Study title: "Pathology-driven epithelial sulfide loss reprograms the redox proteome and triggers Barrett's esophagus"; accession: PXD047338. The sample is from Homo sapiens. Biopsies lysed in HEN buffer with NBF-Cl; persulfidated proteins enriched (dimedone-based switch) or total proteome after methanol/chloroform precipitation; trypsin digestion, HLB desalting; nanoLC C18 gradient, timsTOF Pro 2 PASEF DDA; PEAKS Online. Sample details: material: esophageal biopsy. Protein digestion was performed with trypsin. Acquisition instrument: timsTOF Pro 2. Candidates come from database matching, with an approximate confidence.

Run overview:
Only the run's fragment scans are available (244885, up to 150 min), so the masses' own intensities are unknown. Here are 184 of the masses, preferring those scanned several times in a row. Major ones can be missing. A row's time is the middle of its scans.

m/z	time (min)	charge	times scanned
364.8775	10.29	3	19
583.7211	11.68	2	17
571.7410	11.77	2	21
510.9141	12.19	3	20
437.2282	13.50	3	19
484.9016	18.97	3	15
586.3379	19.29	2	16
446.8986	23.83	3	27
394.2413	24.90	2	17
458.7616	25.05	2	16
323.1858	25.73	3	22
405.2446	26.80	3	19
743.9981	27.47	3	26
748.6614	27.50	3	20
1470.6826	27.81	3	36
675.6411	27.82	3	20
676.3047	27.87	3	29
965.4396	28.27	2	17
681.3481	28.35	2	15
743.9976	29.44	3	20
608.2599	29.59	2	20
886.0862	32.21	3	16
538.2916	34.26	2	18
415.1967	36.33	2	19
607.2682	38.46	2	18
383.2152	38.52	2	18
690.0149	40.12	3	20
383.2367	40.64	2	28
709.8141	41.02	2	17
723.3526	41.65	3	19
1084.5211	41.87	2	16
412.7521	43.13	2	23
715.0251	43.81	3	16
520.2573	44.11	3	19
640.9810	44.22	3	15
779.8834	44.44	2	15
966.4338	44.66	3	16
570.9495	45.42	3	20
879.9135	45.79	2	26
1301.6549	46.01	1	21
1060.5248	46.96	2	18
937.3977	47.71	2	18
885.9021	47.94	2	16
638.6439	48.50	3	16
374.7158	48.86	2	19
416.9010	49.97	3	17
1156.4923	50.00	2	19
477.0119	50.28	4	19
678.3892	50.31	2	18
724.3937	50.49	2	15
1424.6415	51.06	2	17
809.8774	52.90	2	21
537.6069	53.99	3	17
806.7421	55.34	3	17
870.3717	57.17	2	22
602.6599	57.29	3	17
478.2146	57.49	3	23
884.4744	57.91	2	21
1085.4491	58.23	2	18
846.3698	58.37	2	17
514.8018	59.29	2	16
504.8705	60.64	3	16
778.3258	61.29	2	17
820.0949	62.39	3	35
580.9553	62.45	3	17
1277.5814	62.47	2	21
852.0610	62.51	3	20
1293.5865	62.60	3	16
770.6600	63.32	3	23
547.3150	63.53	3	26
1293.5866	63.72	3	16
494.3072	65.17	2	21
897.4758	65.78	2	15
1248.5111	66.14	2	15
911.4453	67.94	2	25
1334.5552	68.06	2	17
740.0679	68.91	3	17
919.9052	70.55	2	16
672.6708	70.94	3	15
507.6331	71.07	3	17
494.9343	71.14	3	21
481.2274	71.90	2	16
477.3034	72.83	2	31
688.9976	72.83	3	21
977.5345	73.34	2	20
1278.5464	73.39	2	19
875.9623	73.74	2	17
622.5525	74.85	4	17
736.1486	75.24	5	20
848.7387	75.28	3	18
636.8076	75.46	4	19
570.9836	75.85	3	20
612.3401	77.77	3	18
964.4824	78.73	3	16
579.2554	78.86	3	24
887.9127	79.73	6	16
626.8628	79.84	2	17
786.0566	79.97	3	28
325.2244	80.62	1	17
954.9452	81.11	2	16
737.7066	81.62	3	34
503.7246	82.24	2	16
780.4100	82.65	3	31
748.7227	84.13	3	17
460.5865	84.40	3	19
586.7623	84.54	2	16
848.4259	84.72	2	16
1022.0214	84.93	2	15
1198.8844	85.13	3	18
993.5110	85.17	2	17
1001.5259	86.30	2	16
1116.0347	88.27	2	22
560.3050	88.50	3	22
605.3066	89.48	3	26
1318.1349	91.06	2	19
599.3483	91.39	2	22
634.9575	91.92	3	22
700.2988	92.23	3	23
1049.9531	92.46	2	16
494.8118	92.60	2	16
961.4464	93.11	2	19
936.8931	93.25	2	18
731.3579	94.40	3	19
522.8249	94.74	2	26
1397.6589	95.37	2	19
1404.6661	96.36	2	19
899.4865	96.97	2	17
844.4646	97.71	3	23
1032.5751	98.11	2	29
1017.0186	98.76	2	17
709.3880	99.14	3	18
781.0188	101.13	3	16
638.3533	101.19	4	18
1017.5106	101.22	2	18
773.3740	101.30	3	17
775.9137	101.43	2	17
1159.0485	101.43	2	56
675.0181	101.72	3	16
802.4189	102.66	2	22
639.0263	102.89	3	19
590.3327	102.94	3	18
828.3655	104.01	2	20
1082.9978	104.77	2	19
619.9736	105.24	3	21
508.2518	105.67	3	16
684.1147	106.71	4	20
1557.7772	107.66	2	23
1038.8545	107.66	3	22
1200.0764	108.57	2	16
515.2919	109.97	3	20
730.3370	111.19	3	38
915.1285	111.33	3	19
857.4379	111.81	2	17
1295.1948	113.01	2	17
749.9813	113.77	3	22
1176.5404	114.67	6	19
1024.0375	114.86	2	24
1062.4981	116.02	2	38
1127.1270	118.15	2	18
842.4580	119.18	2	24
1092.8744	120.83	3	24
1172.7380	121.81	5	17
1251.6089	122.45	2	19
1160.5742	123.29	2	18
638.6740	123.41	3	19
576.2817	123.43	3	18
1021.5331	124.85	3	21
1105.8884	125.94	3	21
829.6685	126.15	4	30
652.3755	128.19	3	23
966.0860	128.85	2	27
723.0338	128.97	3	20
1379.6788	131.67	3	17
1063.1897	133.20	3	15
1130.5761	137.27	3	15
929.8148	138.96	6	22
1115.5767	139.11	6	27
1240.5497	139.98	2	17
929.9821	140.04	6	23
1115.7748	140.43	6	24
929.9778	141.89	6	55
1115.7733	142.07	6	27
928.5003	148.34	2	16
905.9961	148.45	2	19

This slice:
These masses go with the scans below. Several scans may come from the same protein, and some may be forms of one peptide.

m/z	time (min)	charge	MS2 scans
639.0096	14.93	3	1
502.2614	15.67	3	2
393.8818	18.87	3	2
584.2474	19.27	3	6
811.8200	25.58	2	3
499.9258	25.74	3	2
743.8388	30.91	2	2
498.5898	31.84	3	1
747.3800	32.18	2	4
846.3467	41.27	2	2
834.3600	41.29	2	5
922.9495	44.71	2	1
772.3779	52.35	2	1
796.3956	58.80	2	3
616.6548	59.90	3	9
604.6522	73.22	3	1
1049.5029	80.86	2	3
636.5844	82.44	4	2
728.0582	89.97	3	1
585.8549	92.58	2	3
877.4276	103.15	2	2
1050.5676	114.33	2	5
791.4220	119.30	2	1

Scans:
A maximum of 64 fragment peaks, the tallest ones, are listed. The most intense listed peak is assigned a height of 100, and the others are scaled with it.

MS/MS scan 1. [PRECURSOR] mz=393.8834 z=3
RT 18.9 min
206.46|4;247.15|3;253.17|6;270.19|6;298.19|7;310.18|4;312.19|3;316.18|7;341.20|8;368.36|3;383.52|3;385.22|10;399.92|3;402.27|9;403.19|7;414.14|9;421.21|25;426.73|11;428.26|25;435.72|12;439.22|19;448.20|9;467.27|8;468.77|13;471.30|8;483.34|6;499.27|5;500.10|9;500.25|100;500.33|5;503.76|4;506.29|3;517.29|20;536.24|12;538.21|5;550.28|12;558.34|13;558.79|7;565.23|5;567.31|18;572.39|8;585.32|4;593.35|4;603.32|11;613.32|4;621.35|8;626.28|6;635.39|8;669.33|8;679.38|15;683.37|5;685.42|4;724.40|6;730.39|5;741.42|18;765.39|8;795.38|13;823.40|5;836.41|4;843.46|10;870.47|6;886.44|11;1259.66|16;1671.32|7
Suggested sequence: LRDDIKEYK
Confidence: confident, 99%
Annotated peaks: 500.25 b4 | 421.21 y3-H2O | 439.22 y3 | 741.42 b6 | 567.31 y4 | 550.28 y4-NH3 | 426.73 b7-H2O 2+ | 385.22 b3 | 870.47 b7 | 253.17 b2-NH3 | 724.40 b6-NH3 | 310.18 y2 | 613.32 b5

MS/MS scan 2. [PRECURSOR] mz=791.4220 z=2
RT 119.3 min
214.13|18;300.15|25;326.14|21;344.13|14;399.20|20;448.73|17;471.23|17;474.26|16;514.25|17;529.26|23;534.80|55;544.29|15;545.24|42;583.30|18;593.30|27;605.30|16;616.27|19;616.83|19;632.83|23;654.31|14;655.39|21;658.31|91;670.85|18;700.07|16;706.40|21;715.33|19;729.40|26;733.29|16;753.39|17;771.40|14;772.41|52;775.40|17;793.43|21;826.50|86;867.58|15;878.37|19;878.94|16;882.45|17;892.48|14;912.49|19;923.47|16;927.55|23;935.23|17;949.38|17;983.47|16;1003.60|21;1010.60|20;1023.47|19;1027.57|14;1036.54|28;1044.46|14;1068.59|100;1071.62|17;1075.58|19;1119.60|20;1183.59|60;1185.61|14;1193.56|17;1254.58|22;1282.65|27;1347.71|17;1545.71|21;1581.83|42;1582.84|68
Suggested sequence: AVEVDPSLLLHM[Oxidation]LE
Confidence: fairly confident, 90%
Annotated peaks: 1068.59 y9 | 658.31 y5 | 1183.59 y10 | 545.24 y4 | 593.30 b6-H2O | 1282.65 y11 | 300.15 b3 | 632.83 y11-H2O 2+ | 583.30 y10-H2O 2+ | 1347.71 y12-CH4SO | 753.39 y6-H2O | 514.25 b5 | 771.40 y6

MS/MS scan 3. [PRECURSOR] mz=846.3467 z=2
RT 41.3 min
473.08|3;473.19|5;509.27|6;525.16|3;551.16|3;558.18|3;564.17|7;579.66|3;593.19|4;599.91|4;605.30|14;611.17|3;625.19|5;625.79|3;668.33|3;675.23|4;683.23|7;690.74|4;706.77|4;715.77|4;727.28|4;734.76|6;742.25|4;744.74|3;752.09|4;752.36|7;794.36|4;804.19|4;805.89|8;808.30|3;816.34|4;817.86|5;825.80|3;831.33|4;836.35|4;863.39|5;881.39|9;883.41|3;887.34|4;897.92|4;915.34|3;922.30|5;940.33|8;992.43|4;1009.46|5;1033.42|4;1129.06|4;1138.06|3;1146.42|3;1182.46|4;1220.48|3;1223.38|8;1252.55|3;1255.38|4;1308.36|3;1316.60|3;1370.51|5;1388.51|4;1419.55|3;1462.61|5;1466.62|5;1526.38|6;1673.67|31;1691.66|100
Suggested sequence: SANAEDAQEFSDVER + an aluminium ion in place of three protons (+23.958 Da) (site open)
Confidence: tentative, 40%
Annotated peaks: 881.39 y7 | 940.33 b9 | 752.36 y6 | 683.23 b7 | 863.39 y7-H2O | 1009.46 y8 | 1370.51 b13-H2O | 473.19 b5 | 922.30 b9-H2O | 992.43 y8-NH3 | 1388.51 b13 | 1419.55 y12

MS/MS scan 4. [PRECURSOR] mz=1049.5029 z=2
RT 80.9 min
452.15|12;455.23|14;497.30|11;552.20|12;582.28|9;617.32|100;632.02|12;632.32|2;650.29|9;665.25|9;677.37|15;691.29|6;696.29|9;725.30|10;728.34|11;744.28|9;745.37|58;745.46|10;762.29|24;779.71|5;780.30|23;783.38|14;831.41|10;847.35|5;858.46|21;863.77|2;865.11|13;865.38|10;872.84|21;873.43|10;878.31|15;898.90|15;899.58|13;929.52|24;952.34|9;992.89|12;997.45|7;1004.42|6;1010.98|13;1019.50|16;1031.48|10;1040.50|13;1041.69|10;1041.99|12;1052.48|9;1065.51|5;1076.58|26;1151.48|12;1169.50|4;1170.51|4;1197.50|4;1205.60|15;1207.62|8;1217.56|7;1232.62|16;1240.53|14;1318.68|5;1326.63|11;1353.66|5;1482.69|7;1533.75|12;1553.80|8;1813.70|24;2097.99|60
Suggested sequence: VTTM[Dioxidation]DAELEFAIQPNTTGK
Confidence: doubtful, 35%
Annotated peaks: 617.32 y6 | 2097.99 prec | 745.37 y7 | 1076.58 y10 | 762.29 b7-H2O | 929.52 y9 | 780.30 b7 | 858.46 y8 | 898.90 y16 2+ | 1205.60 y11 | 1240.53 b11 | 1040.50 prec-H2O 2+ | 1151.48 b10-H2O | 728.34 y7-NH3 | 1004.42 b9-H2O | 1318.68 y12 | 1170.51 b10 13C | 1169.50 b10

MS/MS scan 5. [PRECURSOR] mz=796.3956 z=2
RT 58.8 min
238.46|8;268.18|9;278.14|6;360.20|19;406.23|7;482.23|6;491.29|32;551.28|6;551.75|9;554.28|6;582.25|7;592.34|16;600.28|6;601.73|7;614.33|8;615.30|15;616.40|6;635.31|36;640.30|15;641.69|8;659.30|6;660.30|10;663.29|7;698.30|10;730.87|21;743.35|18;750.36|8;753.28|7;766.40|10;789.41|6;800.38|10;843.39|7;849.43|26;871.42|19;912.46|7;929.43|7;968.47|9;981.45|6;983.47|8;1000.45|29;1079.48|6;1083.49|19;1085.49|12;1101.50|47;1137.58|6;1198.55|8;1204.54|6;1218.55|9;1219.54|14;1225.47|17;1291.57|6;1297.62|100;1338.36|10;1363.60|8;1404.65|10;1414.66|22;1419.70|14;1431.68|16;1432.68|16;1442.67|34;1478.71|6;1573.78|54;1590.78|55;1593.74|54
Suggested sequence: ATKSPEEGAETPVYL
Confidence: confident, 99%
Annotated peaks: 1297.62 b13 | 1101.50 b11 | 1442.67 b14-H2O | 491.29 y4 | 1000.45 b10 | 849.43 y8 | 1083.49 b11-H2O | 871.42 b9 | 743.35 b7 | 592.34 y5 | 640.30 b13-H2O 2+ | 1419.70 y13 | 800.38 b8 | 1198.55 b12

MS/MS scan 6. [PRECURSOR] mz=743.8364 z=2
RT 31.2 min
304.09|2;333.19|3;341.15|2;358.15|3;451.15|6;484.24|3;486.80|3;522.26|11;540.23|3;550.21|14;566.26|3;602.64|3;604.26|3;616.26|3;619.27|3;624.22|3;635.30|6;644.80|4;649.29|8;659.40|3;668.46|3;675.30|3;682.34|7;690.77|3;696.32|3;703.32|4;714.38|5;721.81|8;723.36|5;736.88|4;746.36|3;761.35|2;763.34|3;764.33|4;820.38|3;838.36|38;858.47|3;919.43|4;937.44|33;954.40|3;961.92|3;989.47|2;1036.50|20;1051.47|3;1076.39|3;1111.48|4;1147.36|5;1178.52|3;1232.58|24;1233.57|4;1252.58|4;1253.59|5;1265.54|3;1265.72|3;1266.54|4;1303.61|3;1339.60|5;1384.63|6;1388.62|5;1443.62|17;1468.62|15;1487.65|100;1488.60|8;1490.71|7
Suggested sequence: M[Oxidation]SSEVVDSNPYSR
Confidence: fairly confident, 90%
Annotated peaks: 838.36 y7 | 937.44 y8 | 1036.50 y9 | 550.21 b5 | 522.26 y4 | 649.29 b6 | 451.15 b4 | 1253.59 y11 13C | 1339.60 y12 | 1252.58 y11 | 764.33 b7 | 919.43 y8-H2O

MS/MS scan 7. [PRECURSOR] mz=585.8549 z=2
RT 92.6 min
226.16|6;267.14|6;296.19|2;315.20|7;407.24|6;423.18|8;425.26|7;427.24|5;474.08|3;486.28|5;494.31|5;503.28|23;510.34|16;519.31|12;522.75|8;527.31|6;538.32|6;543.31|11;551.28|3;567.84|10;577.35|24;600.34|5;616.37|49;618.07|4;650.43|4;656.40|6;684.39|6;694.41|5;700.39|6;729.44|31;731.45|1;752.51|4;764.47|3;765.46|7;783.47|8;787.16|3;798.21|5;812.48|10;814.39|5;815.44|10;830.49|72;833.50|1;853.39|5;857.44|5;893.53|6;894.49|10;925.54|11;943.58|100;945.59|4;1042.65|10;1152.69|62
Suggested sequence: QVITLLNELK
Confidence: confident, 99%
Annotated peaks: 943.58 y8 | 830.49 y7 | 616.37 y5 | 729.44 y6 | 577.35 prec-NH3 2+ | 503.28 y4 | 894.49 b8-NH3 | 1042.65 y9 | 812.48 y7-H2O | 407.24 y7-NH3 2+ | 538.32 b5-NH3 | 650.43 b6-H2O | 764.47 b7-H2O

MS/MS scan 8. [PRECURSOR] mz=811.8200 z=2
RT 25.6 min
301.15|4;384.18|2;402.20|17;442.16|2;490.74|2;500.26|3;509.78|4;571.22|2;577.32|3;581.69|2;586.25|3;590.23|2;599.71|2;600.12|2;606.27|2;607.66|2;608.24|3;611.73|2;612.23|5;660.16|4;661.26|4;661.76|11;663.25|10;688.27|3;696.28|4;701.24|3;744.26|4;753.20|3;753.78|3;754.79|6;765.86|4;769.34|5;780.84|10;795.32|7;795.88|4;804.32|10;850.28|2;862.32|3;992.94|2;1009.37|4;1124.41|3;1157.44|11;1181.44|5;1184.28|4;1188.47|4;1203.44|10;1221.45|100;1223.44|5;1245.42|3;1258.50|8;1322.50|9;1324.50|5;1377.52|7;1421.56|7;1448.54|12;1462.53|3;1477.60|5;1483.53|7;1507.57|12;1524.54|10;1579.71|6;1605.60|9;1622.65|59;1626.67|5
Suggested sequence: NSVTPDM[Dioxidation]MEEM[Oxidation]YK
Confidence: tentative, 40%
Lower-ranked matches: NSVTPDMM[Dioxidation]EEM[Oxidation]YK [tentative, 40%]; NSVTPDM[Dioxidation]M[Oxidation]EEMYK [doubtful, 10%]
Annotated peaks (first sequence): 1221.45 y9 | 1622.65 prec | 402.20 b4 | 661.76 y10 2+ | 1203.44 y9-H2O | 1322.50 y10 | 1258.50 y10-CH4SO | 1421.56 y11 | 754.79 y12 2+ | 301.15 b3 | 1009.37 y7 | 1124.41 y8 | 586.25 y4 | 384.18 b4-H2O

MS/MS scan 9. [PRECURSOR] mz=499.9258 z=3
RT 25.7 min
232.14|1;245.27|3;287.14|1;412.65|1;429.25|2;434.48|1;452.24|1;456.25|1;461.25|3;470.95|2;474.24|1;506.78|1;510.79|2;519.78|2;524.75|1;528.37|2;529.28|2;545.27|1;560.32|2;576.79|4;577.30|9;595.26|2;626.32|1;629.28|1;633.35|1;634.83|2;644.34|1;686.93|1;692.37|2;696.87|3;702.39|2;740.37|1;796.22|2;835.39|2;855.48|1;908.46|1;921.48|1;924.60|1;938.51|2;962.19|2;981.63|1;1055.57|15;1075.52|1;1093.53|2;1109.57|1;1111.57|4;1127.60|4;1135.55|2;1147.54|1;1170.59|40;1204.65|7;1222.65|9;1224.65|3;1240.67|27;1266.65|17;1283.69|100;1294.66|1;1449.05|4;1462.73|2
Suggested sequence: DVYAKDGRVSYPK
Confidence: doubtful, 30%
Annotated peaks: 1283.69 y11 | 1266.65 y11-NH3 | 577.30 b5 | 461.25 y8 2+ | 921.48 y8 | 633.35 y11-H2O 2+ | 452.24 y8-H2O 2+

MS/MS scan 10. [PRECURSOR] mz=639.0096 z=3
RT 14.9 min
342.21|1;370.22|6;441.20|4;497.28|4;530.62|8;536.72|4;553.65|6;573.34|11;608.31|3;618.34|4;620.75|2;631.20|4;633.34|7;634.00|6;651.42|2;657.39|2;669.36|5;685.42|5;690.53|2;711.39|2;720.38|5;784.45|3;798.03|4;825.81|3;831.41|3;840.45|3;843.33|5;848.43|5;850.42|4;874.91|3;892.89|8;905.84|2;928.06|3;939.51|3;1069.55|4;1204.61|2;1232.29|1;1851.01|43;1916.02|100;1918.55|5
Suggested sequence: RKPDTIEVQQM[Oxidation]KAQAR
Confidence: fairly confident, 90%
Annotated peaks: 573.34 y5 | 633.34 prec-NH3 3+ | 720.38 y6 | 848.43 y7 | 497.28 b4 | 831.41 y7-NH3 | 840.45 b7 | 939.51 b8 | 1204.61 y10

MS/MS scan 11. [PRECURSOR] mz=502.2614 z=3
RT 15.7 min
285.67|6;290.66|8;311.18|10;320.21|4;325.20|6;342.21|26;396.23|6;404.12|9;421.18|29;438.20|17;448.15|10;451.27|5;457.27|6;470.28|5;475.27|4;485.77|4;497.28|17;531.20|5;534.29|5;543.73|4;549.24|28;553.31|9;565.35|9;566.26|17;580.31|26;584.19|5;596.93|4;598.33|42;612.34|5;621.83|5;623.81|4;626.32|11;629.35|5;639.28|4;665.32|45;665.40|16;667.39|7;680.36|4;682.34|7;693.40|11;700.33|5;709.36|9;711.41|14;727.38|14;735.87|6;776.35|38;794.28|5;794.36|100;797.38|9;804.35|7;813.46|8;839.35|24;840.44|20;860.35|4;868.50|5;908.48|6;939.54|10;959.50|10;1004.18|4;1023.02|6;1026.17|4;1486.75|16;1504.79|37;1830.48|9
Relative to scan 10, this peptide measures about 410.24 Da lighter. Recurring here: that scan's b4 and b7. Moved by the same mass: that scan's y7 to 438.20 (y3 here), y10 to 794.36 (y6 here).
Suggested sequence: RKPDTIEVQQM[Dioxidation]K
Confidence: fairly confident, 90%
Annotated peaks: 794.36 y6 | 665.32 y5 | 598.33 b5 | 776.35 y6-H2O | 421.18 y3-NH3 | 549.24 y4-NH3 | 580.31 b5-H2O | 840.44 b7 | 438.20 y3 | 566.26 y4 | 497.28 b4 | 711.41 b6 | 693.40 b6-H2O | 939.54 b8 | 290.66 b5-H2O 2+ | 534.29 b9 2+

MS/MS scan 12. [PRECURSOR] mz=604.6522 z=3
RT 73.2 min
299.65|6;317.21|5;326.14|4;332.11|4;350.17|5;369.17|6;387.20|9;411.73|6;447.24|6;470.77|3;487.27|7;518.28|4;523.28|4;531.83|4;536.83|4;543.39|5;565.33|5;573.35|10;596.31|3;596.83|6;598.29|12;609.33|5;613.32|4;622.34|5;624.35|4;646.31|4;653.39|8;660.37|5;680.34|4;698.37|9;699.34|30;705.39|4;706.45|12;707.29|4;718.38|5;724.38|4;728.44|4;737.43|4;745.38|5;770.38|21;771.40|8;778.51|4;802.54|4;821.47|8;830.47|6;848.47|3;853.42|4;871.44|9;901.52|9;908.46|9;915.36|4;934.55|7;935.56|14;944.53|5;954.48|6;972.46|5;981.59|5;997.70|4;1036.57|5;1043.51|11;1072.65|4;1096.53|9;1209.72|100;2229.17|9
Suggested sequence: VLSVAEVAATTATPDGGPR
Confidence: fairly confident, 90%
Annotated peaks: 699.34 y7 | 770.38 y8 | 598.29 y6 | 1043.51 y11 | 1096.53 y12-H2O | 871.44 y9 | 954.48 y10-H2O | 299.65 y6 2+ | 350.17 y7 2+ | 972.46 y10 | 853.42 y9-H2O

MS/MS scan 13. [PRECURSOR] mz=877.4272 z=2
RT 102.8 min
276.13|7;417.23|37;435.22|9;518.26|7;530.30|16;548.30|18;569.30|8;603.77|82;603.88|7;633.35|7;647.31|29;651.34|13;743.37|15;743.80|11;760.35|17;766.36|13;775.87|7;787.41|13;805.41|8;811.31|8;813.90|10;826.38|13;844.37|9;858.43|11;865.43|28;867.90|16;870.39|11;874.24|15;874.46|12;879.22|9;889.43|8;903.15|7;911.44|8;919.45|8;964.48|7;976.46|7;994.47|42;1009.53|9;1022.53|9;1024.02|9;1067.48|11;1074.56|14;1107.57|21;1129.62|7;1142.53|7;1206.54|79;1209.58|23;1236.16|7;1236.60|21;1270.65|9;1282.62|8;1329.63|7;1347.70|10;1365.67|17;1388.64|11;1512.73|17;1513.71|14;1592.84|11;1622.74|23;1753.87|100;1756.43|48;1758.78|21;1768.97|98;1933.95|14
Suggested sequence: LQFEELEVDYEAIR
Confidence: confident, 99%
Annotated peaks: 1753.87 prec | 994.47 y8 | 647.31 b5 | 865.43 y7 | 1622.74 y13-H2O | 1236.60 y10 | 1107.57 y9 | 1512.73 y12 | 1365.67 y11 | 743.37 b6-NH3 | 766.36 y6 | 651.34 y5 | 889.43 b7 | 633.35 y5-H2O | 976.46 y8-H2O | 518.26 b4

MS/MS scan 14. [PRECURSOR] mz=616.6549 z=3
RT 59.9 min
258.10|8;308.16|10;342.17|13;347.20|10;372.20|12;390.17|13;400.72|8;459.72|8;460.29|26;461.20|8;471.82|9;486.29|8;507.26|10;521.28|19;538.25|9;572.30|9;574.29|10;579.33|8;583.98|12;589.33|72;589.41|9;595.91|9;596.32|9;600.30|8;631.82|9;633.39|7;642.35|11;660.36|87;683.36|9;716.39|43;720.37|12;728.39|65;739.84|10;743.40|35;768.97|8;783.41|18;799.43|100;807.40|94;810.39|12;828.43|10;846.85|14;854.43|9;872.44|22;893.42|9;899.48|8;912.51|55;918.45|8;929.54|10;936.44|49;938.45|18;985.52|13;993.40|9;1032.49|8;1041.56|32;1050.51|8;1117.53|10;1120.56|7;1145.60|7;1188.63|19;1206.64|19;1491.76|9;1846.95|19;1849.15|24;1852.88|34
Suggested sequence: KTQEQLALEM[Oxidation]AELTAR
Confidence: confident, 99%
Annotated peaks: 799.43 b7 | 807.40 y7 | 660.36 y6 | 589.33 y5 | 728.39 b6 | 912.51 b8 | 936.44 y8 | 743.40 y7-CH4SO | 1041.56 b9 | 460.29 y4 | 872.44 y8-CH4SO | 521.28 b9 2+ | 390.17 int LEM[Oxidation] | 985.52 y9-CH4SO | 642.35 y6-H2O | 828.43 b15-H2O 2+ | 308.16 b5 2+ | 347.20 y3 | 572.30 y5-NH3 | 1032.49 y9-NH3 | 459.72 y8-H2O 2+ | 1120.56 y10

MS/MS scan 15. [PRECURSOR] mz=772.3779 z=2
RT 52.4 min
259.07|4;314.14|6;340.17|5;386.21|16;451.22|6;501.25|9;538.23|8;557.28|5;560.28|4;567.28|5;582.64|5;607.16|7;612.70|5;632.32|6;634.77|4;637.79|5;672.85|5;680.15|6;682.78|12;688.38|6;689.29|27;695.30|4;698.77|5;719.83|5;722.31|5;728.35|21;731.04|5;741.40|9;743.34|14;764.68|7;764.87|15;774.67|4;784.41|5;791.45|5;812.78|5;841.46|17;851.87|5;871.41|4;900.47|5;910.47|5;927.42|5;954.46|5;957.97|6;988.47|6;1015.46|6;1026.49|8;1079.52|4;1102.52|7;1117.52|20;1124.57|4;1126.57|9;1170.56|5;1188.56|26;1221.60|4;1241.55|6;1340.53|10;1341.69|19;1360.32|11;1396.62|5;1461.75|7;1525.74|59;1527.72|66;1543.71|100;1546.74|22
Suggested sequence: QNLAEM[Oxidation]GLAVDPNR
Confidence: fairly confident, 90%
Annotated peaks: 1188.56 y11 | 1117.52 y10 | 841.46 y8 | 386.21 y3 | 501.25 y4 | 1026.49 b10-NH3 | 988.47 y9 | 1170.56 y11-H2O | 927.42 b9-NH3 | 1124.57 y11-CH4SO

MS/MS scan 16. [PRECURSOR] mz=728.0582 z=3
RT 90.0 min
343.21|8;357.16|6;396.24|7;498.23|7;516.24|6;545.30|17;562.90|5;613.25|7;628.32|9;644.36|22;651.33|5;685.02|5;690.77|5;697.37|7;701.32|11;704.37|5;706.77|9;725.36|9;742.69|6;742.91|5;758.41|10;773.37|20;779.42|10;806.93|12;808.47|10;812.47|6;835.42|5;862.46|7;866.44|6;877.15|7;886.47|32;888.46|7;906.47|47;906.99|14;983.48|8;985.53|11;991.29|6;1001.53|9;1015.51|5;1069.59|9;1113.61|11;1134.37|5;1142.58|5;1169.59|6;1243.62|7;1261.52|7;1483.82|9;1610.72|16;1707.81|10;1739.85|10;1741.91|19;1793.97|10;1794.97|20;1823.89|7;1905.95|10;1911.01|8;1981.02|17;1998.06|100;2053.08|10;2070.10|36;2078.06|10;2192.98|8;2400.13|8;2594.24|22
Suggested sequence: LASVAQELKEINQNVEIQR
Confidence: confident, 99%
Annotated peaks: 1998.06 y17 | 906.47 y15 2+ | 886.47 y7 | 1794.97 y15-NH3 | 545.30 y4 | 1981.02 y17-NH3 | 806.93 y13 2+ | 1113.61 y9 | 1793.97 y15-H2O | 758.41 y6 | 1069.59 b10 | 1483.82 y12 | 983.48 y8-NH3 | 1911.01 y16 | 862.46 y14-NH3 2+ | 812.47 b8 | 704.37 b13-NH3 2+

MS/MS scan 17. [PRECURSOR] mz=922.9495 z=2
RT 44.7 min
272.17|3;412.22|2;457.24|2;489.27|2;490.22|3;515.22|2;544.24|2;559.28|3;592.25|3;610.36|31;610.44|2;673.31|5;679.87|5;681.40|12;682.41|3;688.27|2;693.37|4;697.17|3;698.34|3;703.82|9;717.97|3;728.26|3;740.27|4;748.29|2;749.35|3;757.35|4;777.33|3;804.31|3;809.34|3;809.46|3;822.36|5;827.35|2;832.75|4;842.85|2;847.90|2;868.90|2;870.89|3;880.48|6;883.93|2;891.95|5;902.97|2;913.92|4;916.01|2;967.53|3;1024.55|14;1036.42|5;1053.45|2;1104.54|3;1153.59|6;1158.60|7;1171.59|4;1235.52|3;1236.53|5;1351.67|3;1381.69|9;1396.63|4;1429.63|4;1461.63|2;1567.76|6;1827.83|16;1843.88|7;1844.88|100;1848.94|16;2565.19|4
Suggested sequence: LM[Oxidation]SENTEGSAQAPQLPR
Confidence: confident, 99%
Annotated peaks: 1844.88 prec | 610.36 y5 | 1024.55 y10 | 681.40 y6 | 1153.59 y11 | 880.48 y8 | 1036.42 b10 | 1396.63 b14-CH4SO | 967.53 y9 | 809.46 y7 | 272.17 y2 | 1351.67 y13-NH3 | 1235.52 b12 | 749.35 y14 2+ | 804.31 b7-NH3

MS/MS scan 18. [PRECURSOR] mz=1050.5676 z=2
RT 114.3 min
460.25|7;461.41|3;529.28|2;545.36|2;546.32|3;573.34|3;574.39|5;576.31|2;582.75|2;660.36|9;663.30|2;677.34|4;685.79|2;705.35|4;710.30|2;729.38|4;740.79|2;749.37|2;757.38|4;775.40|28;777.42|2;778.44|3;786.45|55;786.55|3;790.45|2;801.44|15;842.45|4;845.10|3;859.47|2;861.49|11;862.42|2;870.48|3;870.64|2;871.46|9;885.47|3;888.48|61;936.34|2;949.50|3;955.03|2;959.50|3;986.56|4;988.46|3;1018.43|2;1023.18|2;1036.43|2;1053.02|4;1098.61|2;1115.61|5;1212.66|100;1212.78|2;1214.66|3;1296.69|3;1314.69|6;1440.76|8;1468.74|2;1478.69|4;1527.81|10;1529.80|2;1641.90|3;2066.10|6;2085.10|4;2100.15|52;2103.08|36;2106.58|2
Suggested sequence: IAQFLSDIPETVPLSTVNR
Confidence: confident, 99%
Annotated peaks: 1212.66 y11 | 888.48 b8 | 786.45 y7 | 775.40 b7 | 1527.81 y14 | 660.36 b6 | 871.46 b8-NH3 | 1440.76 y13 | 460.25 b4 | 1314.69 b12 | 1115.61 y10 | 986.56 y9 | 757.38 b7-H2O | 885.47 y16-H2O 2+ | 949.50 y17-H2O 2+ | 1296.69 b12-H2O | 573.34 b5 | 870.48 b8-H2O | 576.31 y5

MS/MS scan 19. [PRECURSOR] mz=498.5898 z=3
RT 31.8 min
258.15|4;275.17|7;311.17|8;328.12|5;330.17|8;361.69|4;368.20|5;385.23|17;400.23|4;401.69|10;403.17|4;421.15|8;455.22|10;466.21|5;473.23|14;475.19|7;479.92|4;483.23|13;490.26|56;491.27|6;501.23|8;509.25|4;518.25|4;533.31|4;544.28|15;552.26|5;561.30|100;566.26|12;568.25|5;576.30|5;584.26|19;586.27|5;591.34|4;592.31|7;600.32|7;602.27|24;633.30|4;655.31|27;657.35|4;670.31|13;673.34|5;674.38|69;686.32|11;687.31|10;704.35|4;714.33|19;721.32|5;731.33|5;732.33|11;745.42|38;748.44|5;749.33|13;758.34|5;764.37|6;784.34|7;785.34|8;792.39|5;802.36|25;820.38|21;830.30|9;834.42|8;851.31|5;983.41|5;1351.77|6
Suggested sequence: EKQDTFALASQQK
Confidence: confident, 99%
Annotated peaks: 561.30 y5 | 674.38 y6 | 490.26 y4 | 745.42 y7 | 802.36 b7-H2O | 602.27 b5 | 820.38 b7 | 584.26 b5-H2O | 544.28 y5-NH3 | 473.23 y4-NH3 | 483.23 b4-H2O | 732.33 b6-NH3 | 401.69 b7-H2O 2+ | 501.23 b4 | 275.17 y2 | 368.20 b3-H2O | 731.33 b6-H2O | 657.35 y6-NH3 | 258.15 b2

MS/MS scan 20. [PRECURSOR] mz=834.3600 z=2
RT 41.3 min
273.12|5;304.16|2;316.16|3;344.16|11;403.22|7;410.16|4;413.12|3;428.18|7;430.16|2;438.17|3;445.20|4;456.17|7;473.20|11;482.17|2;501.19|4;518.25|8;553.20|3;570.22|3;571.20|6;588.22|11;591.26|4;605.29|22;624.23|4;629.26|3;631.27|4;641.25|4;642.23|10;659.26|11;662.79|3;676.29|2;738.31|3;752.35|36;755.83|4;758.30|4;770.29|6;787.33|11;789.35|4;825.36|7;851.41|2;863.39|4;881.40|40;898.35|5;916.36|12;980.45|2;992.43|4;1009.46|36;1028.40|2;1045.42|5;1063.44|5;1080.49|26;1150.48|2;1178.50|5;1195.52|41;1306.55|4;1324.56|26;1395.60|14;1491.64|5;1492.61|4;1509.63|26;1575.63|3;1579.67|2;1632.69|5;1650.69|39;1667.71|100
Suggested sequence: SANAEDAQEFSDVER
Confidence: confident, 99%
Annotated peaks: 1667.71 prec | 1195.52 y10 | 881.40 y7 | 752.35 y6 | 1009.46 y8 | 1080.49 y9 | 1509.63 y13 | 1324.56 y11 | 605.29 y5 | 1395.60 y12 | 916.36 b9 | 588.22 b6 | 787.33 b8 | 473.20 b5 | 344.16 b4 | 659.26 b7 | 642.23 b7-NH3 | 518.25 y4 | 825.36 prec-H2O 2+ | 403.22 y3 | 456.17 b5-NH3 | 571.20 b6-NH3 | 770.29 b8-NH3 | 1063.44 b10 | 898.35 b9-H2O | 273.12 b3 | 1491.64 y13-H2O | 1178.50 y10-NH3 | 1045.42 b10-H2O | 641.25 b7-H2O | 992.43 y8-NH3 | 631.27 a7 | 863.39 y7-H2O | 1306.55 y11-H2O | 445.20 a5 | 1492.61 y13-NH3 | 570.22 b6-H2O | 316.16 a4 | 662.79 y11 2+ | 1150.48 b11 | 304.16 y2

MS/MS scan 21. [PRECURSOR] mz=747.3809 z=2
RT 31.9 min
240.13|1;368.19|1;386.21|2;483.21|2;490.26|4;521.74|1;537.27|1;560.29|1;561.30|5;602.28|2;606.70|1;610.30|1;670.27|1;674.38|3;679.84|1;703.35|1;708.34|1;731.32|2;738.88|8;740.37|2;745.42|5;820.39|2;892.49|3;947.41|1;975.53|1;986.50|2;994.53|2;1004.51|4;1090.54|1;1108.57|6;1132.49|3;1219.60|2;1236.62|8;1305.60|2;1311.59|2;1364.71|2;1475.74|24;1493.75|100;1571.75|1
The same neutral mass as scan 19, in a different charge state and at about the same time. Shared peaks include that scan's b5, b7, y4, y5, y6 and y7.
Suggested sequence: EKQDTFALASQQK
Confidence: confident, 99%
Annotated peaks: 738.88 prec-NH3 2+ | 1236.62 y11 | 1108.57 y10 | 745.42 y7 | 561.30 y5 | 1004.51 b9 | 490.26 y4 | 892.49 y8 | 674.38 y6 | 820.39 b7 | 1219.60 b11 | 602.28 b5 | 386.21 b3 | 731.32 b6-H2O | 483.21 b4-H2O | 986.50 b9-H2O | 1364.71 y12 | 368.19 b3-H2O | 610.30 b11 2+ | 537.27 b10-H2O 2+ | 240.13 b2-H2O | 975.53 y9-H2O | 1090.54 y10-H2O

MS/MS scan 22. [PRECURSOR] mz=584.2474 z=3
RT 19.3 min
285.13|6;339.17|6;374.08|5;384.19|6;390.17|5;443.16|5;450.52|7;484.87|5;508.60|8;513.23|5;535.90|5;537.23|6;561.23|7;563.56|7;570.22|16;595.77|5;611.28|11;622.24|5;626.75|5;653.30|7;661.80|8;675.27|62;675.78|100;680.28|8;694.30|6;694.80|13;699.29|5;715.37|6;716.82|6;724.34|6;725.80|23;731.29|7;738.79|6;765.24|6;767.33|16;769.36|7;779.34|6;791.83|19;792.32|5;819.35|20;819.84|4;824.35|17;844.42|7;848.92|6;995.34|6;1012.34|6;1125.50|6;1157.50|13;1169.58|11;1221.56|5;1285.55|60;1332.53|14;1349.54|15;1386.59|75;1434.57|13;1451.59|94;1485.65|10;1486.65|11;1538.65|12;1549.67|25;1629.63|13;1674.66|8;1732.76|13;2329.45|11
Suggested sequence: NSVTPDMM[Dioxidation]EEM[Oxidation]YKK
Confidence: doubtful, 15%
Lower-ranked matches: NSVTPDM[Oxidation]MEEM[Dioxidation]YKK [doubtful, 15%]; NSVTPDM[Oxidation]M[Dioxidation]EEMYKK [doubtful, 10%]
Annotated peaks (first sequence): 675.78 y10 2+ 13C | 1386.59 y11-CH4SO | 675.27 y10 2+ | 1549.67 y12 | 725.80 y11 2+ | 1349.54 y10 | 1332.53 y10-NH3 | 1486.65 y12-CH4SO 13C | 1485.65 y12-CH4SO | 626.75 y9 2+

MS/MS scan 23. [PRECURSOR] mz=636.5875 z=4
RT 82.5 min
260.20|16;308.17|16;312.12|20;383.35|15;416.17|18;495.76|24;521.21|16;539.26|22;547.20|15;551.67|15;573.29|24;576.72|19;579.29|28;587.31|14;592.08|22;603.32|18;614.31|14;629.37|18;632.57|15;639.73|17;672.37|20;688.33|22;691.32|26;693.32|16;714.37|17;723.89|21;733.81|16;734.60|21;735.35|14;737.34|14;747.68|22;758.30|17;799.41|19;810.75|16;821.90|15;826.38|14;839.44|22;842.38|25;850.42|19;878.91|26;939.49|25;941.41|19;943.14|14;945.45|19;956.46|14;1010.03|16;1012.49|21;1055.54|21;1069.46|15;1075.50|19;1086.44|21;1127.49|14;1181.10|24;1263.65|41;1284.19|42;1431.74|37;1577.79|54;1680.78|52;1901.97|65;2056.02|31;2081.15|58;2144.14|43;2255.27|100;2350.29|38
Suggested sequence: IASQELGPAVDKDKEALM[Oxidation]EEILK
Confidence: fairly confident, 90%
Annotated peaks: 1901.97 y17 | 1577.79 y13 | 2144.14 y19 | 1012.49 b19-H2O 2+ | 672.37 y18 3+ | 850.42 b9-NH3 | 260.20 y2 | 810.75 y22 3+

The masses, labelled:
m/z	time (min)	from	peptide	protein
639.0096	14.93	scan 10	RKPDTIEVQQM[Oxidation]KAQAR	MSN (or a close relative)
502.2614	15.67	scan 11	RKPDTIEVQQM[Dioxidation]K	MSN (or a close relative)
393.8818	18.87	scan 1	LRDDIKEYK	BICD2
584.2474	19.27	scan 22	NSVTPDMM[Dioxidation]EEM[Oxidation]YKK (only a guess)	RPL5, if the peptide is right
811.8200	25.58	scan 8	NSVTPDM[Dioxidation]MEEM[Oxidation]YK (site uncertain)	RPL5
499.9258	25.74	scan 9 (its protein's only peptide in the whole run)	DVYAKDGRVSYPK (only a guess)	POLRMT, if the peptide is right (rests on one peptide)
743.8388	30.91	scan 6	M[Oxidation]SSEVVDSNPYSR	UBA5
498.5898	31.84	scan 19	EKQDTFALASQQK	ACAA1
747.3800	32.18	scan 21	EKQDTFALASQQK	ACAA1
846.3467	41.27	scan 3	SANAEDAQEFSDVER plus an aluminium ion in place of three protons (+23.958 Da), site not determined (only a guess)	S100A14, if the peptide is right
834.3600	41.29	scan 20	SANAEDAQEFSDVER	S100A14
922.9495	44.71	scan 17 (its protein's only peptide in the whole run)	LM[Oxidation]SENTEGSAQAPQLPR	MAP4K5 (rests on one peptide)
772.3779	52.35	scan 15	QNLAEM[Oxidation]GLAVDPNR	NOP16
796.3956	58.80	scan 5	ATKSPEEGAETPVYL	CBR1
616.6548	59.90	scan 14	KTQEQLALEM[Oxidation]AELTAR	MSN
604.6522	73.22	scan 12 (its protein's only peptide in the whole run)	VLSVAEVAATTATPDGGPR	NAA30 (rests on one peptide)
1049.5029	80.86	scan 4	VTTM[Dioxidation]DAELEFAIQPNTTGK (only a guess)	MSN (or a close relative), if the peptide is right
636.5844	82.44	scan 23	IASQELGPAVDKDKEALM[Oxidation]EEILK	BICD2
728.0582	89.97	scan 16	LASVAQELKEINQNVEIQR	BICD2
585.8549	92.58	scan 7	QVITLLNELK	ACAA1
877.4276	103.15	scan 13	LQFEELEVDYEAIR	BICD2
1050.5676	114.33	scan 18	IAQFLSDIPETVPLSTVNR	ACAA1
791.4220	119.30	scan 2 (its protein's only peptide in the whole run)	AVEVDPSLLLHM[Oxidation]LE	CRADD (rests on one peptide)

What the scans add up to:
- Scans 1, 13, 16 and 23: 4 peptides of Protein bicaudal D homolog 2 (BICD2, Q8TD16). These scans cover residues 59-72, 142-160, 163-171 and 656-678 of its 824 residues.
- Scans 7, 18, 19 and 21: 3 peptides of 3-ketoacyl-CoA thiolase, peroxisomal (ACAA1, P09110). These scans cover residues 103-121, 197-209 and 386-395 of its 424 residues.
- Scans 10, 11 and 14: 3 peptides of Moesin (MSN, P26038). These scans cover residues 295-310 and 412-427 of its 577 residues. 2 of the peptides could also come from a close relative. Scan 4 may belong here too.